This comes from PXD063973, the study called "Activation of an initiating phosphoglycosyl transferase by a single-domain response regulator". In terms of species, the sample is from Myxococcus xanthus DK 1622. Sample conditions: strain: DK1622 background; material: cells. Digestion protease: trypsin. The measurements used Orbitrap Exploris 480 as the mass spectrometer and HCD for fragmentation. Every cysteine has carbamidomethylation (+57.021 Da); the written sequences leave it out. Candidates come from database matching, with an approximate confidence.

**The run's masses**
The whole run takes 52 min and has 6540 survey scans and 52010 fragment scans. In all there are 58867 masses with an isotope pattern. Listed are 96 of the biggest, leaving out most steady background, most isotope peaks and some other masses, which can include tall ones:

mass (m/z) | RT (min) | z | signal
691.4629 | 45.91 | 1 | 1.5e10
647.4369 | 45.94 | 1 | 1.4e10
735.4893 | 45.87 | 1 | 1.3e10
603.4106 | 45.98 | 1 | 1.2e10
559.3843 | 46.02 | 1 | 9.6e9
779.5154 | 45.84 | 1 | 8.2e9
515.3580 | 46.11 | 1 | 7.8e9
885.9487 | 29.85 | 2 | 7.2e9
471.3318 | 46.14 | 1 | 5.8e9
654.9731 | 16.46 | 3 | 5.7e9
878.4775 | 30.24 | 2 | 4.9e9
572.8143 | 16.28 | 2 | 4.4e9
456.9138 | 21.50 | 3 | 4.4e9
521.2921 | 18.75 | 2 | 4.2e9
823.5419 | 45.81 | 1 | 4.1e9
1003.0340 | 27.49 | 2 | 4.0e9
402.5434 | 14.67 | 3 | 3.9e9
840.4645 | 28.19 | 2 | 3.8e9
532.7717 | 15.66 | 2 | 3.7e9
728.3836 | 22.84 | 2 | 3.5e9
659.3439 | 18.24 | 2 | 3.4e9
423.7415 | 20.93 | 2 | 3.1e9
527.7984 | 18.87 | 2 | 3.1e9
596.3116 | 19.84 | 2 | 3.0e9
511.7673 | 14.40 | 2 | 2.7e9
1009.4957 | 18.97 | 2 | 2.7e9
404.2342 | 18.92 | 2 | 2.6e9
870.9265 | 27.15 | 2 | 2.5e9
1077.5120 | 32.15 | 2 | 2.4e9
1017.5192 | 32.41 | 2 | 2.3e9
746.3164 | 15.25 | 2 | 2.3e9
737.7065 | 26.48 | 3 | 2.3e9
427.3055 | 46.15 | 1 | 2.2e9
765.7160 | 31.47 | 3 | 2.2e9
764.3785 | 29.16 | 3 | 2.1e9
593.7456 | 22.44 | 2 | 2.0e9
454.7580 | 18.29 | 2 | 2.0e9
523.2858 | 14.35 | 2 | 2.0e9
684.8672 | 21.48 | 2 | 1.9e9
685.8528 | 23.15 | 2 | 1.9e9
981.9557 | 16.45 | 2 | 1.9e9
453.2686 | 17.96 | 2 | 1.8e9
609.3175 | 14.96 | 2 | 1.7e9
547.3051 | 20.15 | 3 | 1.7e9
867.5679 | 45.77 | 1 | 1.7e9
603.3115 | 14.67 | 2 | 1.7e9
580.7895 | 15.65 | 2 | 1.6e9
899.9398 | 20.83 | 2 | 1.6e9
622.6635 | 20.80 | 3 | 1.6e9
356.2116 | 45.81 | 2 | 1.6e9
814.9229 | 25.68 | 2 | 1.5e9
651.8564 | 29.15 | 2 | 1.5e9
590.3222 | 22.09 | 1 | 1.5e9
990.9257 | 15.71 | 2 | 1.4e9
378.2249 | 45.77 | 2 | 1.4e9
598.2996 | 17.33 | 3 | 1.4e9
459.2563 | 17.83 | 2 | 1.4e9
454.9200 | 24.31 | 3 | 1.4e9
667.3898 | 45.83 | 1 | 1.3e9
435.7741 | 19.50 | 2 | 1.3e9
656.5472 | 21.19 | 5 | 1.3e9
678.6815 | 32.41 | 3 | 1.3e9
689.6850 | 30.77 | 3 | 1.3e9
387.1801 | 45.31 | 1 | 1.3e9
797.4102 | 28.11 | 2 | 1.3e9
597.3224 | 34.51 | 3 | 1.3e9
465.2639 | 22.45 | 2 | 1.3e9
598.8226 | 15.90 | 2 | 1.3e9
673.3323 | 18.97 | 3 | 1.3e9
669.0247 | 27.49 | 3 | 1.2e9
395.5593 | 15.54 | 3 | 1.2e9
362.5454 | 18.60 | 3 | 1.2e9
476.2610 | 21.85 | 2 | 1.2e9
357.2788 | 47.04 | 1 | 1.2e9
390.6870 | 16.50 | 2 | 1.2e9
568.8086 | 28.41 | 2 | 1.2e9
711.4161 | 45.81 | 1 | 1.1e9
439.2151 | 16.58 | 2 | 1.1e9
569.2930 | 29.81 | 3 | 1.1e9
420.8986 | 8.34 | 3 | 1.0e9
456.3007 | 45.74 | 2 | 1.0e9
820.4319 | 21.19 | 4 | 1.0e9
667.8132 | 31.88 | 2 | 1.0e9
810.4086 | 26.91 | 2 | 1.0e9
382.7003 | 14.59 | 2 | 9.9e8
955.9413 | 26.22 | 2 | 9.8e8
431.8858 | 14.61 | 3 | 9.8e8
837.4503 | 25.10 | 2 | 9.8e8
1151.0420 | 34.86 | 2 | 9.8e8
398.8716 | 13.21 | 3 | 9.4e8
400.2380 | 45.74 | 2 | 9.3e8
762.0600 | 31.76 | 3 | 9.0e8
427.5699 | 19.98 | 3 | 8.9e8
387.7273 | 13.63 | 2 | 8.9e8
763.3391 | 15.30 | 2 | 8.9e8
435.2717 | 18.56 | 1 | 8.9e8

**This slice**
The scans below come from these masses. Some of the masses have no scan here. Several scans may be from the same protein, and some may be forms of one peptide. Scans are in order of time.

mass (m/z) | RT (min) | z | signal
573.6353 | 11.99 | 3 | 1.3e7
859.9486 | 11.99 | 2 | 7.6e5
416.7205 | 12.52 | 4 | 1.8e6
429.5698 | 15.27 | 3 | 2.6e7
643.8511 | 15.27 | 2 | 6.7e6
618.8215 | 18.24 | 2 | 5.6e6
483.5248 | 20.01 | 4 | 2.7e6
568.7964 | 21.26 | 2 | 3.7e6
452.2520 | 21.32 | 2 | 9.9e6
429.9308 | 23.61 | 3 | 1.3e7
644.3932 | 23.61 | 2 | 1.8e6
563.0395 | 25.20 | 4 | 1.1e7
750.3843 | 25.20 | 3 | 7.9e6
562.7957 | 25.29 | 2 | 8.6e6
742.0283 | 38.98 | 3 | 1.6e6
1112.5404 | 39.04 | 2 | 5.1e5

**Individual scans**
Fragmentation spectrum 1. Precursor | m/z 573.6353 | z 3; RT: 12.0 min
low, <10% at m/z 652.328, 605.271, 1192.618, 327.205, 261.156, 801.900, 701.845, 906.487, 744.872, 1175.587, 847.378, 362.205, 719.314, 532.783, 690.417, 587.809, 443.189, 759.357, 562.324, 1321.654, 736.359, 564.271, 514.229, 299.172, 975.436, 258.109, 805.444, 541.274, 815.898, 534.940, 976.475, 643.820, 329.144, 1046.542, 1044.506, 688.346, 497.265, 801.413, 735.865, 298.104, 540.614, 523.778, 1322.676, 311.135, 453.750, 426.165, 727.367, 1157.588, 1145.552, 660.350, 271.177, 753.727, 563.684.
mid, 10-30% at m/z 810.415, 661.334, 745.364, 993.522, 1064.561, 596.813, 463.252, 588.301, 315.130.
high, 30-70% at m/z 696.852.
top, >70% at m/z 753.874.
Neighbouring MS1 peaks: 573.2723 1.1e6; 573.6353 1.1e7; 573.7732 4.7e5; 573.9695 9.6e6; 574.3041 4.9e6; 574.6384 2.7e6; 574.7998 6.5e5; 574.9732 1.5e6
Fragment ions: 261.156 (y2), 362.205 (y3), 463.252 (y4), 562.324 (y5), 690.417 (y6), 805.444 (y7), 906.487 (y8), 453.750 (y8++), 993.522 (y9), 497.265 (y9++), 1064.561 (y10), 532.783 (y10++), 1192.618 (y11), 596.813 (y11++), 1321.654 (y12), 661.334 (y12++), 696.852 (y13++), 753.874 (y14++), 810.415 (y15++), 540.614 (y15+++), 327.205 (b3), 1157.588 (b11), 1046.542 (y10-H2O), 523.778 (y10-H2O++), 1175.587 (y11-NH3), 587.809 (y11-H2O++), 588.301 (y11-NH3++), 652.328 (y12-H2O++), 688.346 (y13-NH3++), 744.872 (y14-H2O++), 745.364 (y14-NH3++), 801.413 (y15-H2O++), 801.900 (y15-NH3++), 258.109 (int. EQ), 311.135 (int. AEQ-H2O), 315.130 (int. NAE), 329.144 (int. AEQ), 443.189 (int. NAEQ)
Call: VLNAEQASTDKVTTNK - 99%
Likely also present: GLGAGANPEM[Oxidation]GR, 2+, precursor 573.27. Ions: 299.172 (b4), 541.274 (b7), 605.271 (y5), 719.314 (y6), 847.378 (y8), 975.436 (y10)

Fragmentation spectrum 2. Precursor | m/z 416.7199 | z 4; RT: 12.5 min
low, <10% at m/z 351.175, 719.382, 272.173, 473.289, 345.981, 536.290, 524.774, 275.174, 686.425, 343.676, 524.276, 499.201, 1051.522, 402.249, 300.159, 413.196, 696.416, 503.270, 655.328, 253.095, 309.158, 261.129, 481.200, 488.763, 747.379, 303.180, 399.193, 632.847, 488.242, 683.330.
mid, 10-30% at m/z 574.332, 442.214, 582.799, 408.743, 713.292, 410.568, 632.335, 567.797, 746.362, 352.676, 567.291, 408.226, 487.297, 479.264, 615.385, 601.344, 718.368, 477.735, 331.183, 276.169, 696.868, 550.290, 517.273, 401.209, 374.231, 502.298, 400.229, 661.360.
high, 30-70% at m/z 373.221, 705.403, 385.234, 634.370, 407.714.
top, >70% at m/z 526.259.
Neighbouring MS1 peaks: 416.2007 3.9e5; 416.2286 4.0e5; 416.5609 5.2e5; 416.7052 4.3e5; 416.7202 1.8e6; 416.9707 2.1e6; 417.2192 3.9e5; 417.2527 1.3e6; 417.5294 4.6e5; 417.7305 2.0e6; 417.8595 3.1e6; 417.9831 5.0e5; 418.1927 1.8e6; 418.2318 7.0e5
Fragment ions: 272.173 (y2), 746.362 (y6), 442.214 (y7++), 477.735 (y8++), 1051.522 (y9), 526.259 (y9++), 351.175 (y9+++), 582.799 (y10++), 632.335 (y11++), 696.868 (y12++), 401.209 (b4), 479.264 (b10-H2O++)
Call: VTAEVLPAHGEKCPR - 99%

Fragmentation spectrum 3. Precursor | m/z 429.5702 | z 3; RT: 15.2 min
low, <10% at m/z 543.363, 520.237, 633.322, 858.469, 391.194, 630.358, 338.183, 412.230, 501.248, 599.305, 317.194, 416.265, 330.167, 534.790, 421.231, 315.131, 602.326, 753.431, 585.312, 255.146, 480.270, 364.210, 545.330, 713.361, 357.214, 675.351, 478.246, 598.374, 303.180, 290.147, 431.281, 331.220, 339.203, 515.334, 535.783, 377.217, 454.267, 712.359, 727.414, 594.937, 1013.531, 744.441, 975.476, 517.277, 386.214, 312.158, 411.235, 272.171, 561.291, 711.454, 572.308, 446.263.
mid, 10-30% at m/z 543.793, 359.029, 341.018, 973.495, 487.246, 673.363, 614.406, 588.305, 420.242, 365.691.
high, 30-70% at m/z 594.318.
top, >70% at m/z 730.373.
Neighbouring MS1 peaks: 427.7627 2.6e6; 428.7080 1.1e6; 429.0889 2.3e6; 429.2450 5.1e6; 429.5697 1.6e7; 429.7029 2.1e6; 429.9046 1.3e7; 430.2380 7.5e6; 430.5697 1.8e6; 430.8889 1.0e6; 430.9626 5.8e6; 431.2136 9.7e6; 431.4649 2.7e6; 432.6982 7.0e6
Fragment ions: 290.147 (y2), 391.194 (y3), 520.237 (y4), 633.322 (y5), 730.373 (y6), 365.691 (y6++), 858.469 (y7), 973.495 (y8), 543.793 (y9++), 594.318 (y10++), 712.359 (y6-H2O), 478.246 (y8-H2O++), 534.790 (y9-H2O++), 585.312 (y10-H2O++), 312.158 (int. TID-H2O), 330.167 (int. TID), 357.214 (int. IDK), 454.267 (int. IDKP)
Call: VTIDKPLETDR - 99%

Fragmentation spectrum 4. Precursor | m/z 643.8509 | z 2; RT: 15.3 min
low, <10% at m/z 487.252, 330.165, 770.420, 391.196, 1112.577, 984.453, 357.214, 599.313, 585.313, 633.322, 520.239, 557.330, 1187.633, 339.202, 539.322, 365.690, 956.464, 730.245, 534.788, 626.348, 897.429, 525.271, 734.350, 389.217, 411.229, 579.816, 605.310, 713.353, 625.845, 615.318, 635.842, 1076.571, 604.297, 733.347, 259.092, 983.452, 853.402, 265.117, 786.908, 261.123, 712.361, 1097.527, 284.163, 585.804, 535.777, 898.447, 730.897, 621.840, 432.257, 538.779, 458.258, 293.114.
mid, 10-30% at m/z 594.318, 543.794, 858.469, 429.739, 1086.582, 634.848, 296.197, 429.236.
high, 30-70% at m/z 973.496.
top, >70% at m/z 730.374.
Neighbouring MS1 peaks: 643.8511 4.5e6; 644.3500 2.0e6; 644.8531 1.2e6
Same neutral mass as scan 3, in a different charge state and at about the same time. Recurring here: scan 3's y4, y5, y6, y6++, y7, y8, y9++ and y10++.
Fragment ions: 391.196 (y3), 520.239 (y4), 633.322 (y5), 730.374 (y6), 365.690 (y6++), 858.469 (y7), 429.739 (y7++), 973.496 (y8), 487.252 (y8++), 1086.582 (y9), 543.794 (y9++), 1187.633 (y10), 594.318 (y10++), 429.236 (b4), 557.330 (b5), 1112.577 (b10), 712.361 (y6-H2O), 713.353 (y6-NH3), 956.464 (y8-NH3), 534.788 (y9-H2O++), 585.313 (y10-H2O++), 585.804 (y10-NH3++), 296.197 (b3-H2O), 411.229 (b4-H2O), 539.322 (b5-H2O), 634.848 (precursor-H2O++), 330.165 (int. TID), 357.214 (int. IDK), 458.258 (int. TIDK)
Call: VTIDKPLETDR - 99%

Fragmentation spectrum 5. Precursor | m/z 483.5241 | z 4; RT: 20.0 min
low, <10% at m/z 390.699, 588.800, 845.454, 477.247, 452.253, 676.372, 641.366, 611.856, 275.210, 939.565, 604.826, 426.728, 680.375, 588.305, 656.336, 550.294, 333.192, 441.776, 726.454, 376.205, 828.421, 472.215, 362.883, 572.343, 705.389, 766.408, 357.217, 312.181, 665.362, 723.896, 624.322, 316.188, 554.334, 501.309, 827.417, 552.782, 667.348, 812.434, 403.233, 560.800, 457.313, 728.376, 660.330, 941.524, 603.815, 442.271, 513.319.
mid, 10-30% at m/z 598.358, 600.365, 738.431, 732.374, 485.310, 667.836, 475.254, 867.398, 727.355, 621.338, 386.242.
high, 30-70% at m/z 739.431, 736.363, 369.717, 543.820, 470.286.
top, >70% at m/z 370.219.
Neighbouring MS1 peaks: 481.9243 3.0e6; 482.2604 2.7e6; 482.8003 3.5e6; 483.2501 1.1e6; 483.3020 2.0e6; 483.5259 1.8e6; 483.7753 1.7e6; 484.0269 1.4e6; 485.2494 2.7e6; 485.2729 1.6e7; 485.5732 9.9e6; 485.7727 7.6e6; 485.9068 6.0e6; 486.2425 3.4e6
Fragment ions: 275.210 (y2), 501.309 (y4), 598.358 (y5), 726.454 (y6), 441.776 (y8++), 939.565 (y9), 470.286 (y9++), 543.820 (y10++), 362.883 (y10+++), 600.365 (y11++), 680.375 (y12++), 723.896 (y13++), 386.242 (b4), 485.310 (b5), 572.343 (b6), 732.374 (b7), 845.454 (b8), 554.334 (b6-H2O), 457.313 (a5), 357.217 (int. VTGV), 452.253 (int. KPPE)
Call: KVTGVSCLFGGVKPPEKK - 99%

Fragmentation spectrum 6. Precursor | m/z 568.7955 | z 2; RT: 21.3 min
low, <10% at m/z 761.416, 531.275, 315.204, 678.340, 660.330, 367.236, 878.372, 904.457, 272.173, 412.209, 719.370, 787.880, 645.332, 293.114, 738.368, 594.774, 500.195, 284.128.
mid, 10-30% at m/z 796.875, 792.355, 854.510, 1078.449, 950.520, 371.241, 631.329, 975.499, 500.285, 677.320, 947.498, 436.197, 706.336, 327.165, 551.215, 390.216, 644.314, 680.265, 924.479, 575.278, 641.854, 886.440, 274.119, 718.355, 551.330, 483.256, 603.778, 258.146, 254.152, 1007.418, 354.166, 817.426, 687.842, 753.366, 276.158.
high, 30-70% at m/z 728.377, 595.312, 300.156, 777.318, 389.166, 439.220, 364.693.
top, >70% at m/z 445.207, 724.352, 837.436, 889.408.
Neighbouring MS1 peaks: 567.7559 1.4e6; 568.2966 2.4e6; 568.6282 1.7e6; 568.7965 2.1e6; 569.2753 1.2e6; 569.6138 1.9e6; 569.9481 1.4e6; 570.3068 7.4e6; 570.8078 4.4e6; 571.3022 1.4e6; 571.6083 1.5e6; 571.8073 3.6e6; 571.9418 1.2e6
Fragment ions: 276.158 (y2), 439.220 (y3), 595.312 (y5), 724.352 (y6), 837.436 (y7), 950.520 (y8), 300.156 (b3), 258.146 (y2-H2O), 706.336 (y6-H2O), 354.166 (y6-NH3++)
Call: ADIIEGVYEK - 99%

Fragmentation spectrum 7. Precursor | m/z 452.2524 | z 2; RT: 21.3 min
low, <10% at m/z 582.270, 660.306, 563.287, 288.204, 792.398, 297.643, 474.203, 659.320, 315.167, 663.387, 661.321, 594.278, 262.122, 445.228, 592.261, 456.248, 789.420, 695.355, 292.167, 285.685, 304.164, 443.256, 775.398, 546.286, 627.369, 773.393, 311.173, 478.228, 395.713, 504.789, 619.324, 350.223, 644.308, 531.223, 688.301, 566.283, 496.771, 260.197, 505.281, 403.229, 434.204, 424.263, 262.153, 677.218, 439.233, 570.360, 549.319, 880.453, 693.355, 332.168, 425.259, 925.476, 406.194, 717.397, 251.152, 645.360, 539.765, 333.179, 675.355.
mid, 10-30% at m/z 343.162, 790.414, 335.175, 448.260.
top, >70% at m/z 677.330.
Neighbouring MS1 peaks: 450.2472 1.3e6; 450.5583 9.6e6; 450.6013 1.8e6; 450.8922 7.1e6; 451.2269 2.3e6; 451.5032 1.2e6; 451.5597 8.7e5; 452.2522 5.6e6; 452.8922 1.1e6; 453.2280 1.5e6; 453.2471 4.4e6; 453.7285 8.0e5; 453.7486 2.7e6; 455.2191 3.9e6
Fragment ions: 335.175 (y3), 448.260 (y4), 563.287 (y5), 677.330 (y6), 790.414 (y7), 395.713 (y7++), 456.248 (b4), 659.320 (y6-H2O), 660.306 (y6-NH3), 773.393 (y7-NH3), 343.162 (int. IND), 474.203 (int. NDLM)
Call: LINDLMGK - 99%

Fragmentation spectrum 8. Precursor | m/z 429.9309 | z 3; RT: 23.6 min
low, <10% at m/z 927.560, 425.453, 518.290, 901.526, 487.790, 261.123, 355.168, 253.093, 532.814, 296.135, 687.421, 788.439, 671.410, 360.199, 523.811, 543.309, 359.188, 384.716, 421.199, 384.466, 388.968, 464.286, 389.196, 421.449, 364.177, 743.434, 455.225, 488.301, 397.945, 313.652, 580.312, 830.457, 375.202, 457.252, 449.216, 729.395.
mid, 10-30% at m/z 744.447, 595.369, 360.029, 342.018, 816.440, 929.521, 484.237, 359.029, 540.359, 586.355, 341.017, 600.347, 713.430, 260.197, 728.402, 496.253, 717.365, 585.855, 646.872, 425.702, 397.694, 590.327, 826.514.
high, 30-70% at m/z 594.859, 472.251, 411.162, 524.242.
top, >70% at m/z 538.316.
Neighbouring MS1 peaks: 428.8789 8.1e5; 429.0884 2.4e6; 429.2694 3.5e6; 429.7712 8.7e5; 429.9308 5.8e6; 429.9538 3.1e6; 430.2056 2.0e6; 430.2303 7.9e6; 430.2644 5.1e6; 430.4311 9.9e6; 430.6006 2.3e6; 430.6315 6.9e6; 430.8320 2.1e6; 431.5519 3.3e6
Fragment ions: 260.197 (y2), 671.410 (y6), 487.790 (y8++), 538.316 (y9++), 594.859 (y10++), 929.521 (b8), 585.855 (y10-H2O++), 600.347 (b5-NH3), 901.526 (a8), 586.355 (y10-H2O++ iso1)
Call: VLTFRPSQVLK - 99%
Likely also present: SHADLAPYIDHTLLKPEAR, 5+, precursor 430.23. Ions: 296.135 (b3), 411.162 (b4), 472.251 (y4), 713.430 (y6), 826.514 (y7), 927.560 (y8)

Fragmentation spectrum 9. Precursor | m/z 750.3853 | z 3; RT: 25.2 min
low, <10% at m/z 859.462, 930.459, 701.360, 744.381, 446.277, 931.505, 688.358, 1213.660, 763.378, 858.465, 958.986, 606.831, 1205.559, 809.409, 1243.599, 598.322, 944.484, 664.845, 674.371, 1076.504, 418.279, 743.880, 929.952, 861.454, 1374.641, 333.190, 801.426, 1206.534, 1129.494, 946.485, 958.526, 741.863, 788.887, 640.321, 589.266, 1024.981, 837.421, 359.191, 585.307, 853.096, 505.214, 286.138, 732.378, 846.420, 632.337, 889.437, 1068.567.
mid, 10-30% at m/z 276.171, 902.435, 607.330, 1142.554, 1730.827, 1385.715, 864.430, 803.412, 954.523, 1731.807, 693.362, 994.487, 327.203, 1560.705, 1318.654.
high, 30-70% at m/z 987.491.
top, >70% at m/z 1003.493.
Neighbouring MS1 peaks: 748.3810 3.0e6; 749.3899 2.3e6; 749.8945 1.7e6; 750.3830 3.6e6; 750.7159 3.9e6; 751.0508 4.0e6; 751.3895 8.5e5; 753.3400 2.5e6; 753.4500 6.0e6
Fragment ions: 359.191 (y3), 674.371 (y6), 803.412 (y7), 931.505 (y8), 1385.715 (y12), 693.362 (y12++), 743.880 (y13++), 809.409 (y14++), 902.435 (y16++), 958.986 (y17++), 987.491 (y18++), 701.360 (y19+++), 276.171 (b2), 333.190 (b3), 446.277 (b4), 632.337 (b6), 763.378 (b7), 864.430 (b8), 1076.504 (b10), 1205.559 (b11), 1318.654 (b12), 889.437 (b16++), 1003.493 (b18++), 846.420 (b8-H2O), 994.487 (b18-H2O++), 418.279 (a4), 744.381 (precursor-H2O+++)
Call: FKGLGEMTPDELKETTLDPK - 99%

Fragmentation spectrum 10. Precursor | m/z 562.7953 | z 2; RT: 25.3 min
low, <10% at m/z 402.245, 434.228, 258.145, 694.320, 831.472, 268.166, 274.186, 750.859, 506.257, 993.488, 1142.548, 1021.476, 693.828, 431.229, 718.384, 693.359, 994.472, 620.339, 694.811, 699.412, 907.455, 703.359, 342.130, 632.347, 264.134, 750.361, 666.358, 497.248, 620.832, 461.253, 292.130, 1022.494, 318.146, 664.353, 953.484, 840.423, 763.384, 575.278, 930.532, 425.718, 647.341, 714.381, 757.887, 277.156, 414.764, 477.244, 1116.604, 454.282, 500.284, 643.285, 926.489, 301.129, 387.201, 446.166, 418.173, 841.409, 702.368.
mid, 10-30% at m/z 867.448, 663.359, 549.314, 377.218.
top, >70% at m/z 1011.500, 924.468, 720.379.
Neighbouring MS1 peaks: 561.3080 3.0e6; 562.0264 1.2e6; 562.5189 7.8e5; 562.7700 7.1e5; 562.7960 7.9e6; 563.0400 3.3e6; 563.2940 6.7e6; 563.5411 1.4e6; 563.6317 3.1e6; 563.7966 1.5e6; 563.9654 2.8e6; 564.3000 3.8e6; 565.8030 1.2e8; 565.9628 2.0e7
Fragment ions: 274.186 (y2), 402.245 (y3), 549.314 (y4), 663.359 (y5), 720.379 (y6), 867.448 (y7), 434.228 (y7++), 924.468 (y8), 1011.500 (y9), 506.257 (y9++), 258.145 (b3), 703.359 (y6-NH3), 425.718 (y7-NH3++), 993.488 (y9-H2O), 994.472 (y9-NH3), 497.248 (y9-H2O++), 387.201 (b4-H2O), 292.130 (int. SGF)
Call: ISGFGNFQVR - 99%
Likely also present: GVESSLDAVLADQTKR, 3+, precursor 563.63. Ions: 718.384 (y6), 831.472 (y7), 930.532 (y8), 1116.604 (y10)

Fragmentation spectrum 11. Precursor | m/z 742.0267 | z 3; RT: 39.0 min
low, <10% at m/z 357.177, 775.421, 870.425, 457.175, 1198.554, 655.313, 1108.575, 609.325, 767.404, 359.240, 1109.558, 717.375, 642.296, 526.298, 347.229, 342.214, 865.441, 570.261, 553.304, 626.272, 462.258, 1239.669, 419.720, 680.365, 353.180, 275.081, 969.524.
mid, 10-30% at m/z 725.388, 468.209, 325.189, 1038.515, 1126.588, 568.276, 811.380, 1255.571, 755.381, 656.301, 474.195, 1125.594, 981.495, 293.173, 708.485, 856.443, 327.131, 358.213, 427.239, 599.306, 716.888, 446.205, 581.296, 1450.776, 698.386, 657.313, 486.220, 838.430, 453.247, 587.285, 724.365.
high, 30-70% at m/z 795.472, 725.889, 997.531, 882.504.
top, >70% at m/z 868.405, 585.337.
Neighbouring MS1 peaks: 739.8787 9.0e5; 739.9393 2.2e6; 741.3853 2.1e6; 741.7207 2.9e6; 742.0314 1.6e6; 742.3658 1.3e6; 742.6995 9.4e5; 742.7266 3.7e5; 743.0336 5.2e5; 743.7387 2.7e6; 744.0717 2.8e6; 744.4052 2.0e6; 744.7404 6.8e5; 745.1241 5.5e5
Fragment ions: 347.229 (y3), 462.258 (y4), 609.325 (y5), 724.365 (y6), 811.380 (y7), 868.405 (y8), 981.495 (y9), 1038.515 (y10), 1198.554 (y11), 1255.571 (y12), 486.220 (b4), 599.306 (b5), 698.386 (b6), 856.443 (b8), 969.524 (b9), 353.180 (b3-H2O), 468.209 (b4-H2O), 581.296 (b5-H2O), 680.365 (b6-H2O), 767.404 (b7-H2O), 838.430 (b8-H2O), 275.081 (int. GCG), 357.177 (int. LQD)
Call: ELQDIVSALGCGIGSDFDISK - 90%
Likely also present: DNPFLSVPNLQDSPIPEALR, 3+, precursor 741.39. Ions: 327.131 (b3), 359.240 (y3), 585.337 (y5), 587.285 (b5), 795.472 (y7), 882.504 (y8), 997.531 (y9), 1125.594 (y10)

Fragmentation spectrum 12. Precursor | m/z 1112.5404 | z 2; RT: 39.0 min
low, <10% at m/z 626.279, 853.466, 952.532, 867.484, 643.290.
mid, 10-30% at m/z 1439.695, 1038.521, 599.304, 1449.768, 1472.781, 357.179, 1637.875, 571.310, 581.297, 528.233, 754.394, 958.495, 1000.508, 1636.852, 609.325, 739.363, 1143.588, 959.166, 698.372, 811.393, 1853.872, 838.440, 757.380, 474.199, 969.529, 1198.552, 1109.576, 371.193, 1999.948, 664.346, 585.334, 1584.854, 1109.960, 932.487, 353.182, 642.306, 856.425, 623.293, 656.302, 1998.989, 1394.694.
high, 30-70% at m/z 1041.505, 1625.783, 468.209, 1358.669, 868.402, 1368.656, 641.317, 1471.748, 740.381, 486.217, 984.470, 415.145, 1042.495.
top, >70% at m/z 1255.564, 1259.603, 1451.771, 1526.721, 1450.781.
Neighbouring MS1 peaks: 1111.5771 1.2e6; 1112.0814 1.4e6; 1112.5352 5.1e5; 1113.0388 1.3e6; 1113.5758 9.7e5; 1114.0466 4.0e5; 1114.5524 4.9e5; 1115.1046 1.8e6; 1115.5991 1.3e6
Same neutral mass as scan 11, at another charge and at about the same time. The peaks in common include that scan's b8, b9, y5, y7, y8, y10, y11 and y12.
Fragment ions: 609.325 (y5), 811.393 (y7), 868.402 (y8), 1038.521 (y10), 1198.552 (y11), 1255.564 (y12), 1368.656 (y13), 1439.695 (y14), 1526.721 (y15), 1625.783 (y16), 1853.872 (y18), 371.193 (b3), 486.217 (b4), 599.304 (b5), 698.372 (b6), 856.425 (b8), 969.529 (b9), 353.182 (b3-H2O), 468.209 (b4-H2O), 581.297 (b5-H2O), 838.440 (b8-H2O), 571.310 (a5), 357.179 (int. LQD)
Call: ELQDIVSALGCGIGSDFDISK - 99%
Likely also present: LLPDSDILVFAGPGVEYYTR, 2+, precursor 1113.08. Ions: 641.317 (b6), 754.394 (b7), 867.484 (b8), 1041.505 (y9), 1259.603 (y11), 1358.669 (y12), 1584.854 (y14), 1998.989 (y18)

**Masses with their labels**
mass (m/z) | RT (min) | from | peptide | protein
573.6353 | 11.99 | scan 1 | VLNAEQASTDKVTTNK | DNA topoisomerase (ATP-hydrolyzing) (Q1D9H0)
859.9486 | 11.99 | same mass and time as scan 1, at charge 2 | VLNAEQASTDKVTTNK | DNA topoisomerase (ATP-hydrolyzing) (Q1D9H0)
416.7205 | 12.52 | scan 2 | VTAEVLPAHGEKCPR | ileS
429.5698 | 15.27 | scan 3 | VTIDKPLETDR | DNA topoisomerase (ATP-hydrolyzing) (Q1D9H0)
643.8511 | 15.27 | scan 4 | VTIDKPLETDR | DNA topoisomerase (ATP-hydrolyzing) (Q1D9H0)
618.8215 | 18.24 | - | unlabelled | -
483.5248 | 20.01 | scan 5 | KVTGVSCLFGGVKPPEKK | Lipoprotein (Q1D4R4)
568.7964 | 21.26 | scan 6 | ADIIEGVYEK | ihfA
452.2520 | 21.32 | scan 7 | LINDLMGK | DNA topoisomerase (ATP-hydrolyzing) (Q1D9H0)
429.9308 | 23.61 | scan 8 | VLTFRPSQVLK | ihfA
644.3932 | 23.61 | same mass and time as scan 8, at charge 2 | VLTFRPSQVLK | ihfA
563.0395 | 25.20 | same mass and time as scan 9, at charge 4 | FKGLGEMTPDELKETTLDPK | DNA topoisomerase (ATP-hydrolyzing) (Q1D9H0)
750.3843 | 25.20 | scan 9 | FKGLGEMTPDELKETTLDPK | DNA topoisomerase (ATP-hydrolyzing) (Q1D9H0)
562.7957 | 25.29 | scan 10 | ISGFGNFQVR | ihfA
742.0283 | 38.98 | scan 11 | ELQDIVSALGCGIGSDFDISK | DNA topoisomerase (ATP-hydrolyzing) (Q1D9H0)
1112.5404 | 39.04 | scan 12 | ELQDIVSALGCGIGSDFDISK | DNA topoisomerase (ATP-hydrolyzing) (Q1D9H0)

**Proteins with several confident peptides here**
- Scans 1, 3, 4, 7, 9, 11 and 12: 5 peptides of DNA topoisomerase (ATP-hydrolyzing) (MXAN_2483, Q1D9H0). These scans cover residues 458-494, 578-597 and 604-622 of its 643 residues.
- Scans 6, 8 and 10: 3 peptides of Integration host factor subunit alpha (ihfA, Q1D6D8). These scans cover residues 4-13, 44-53 and 76-86 of its 129 residues.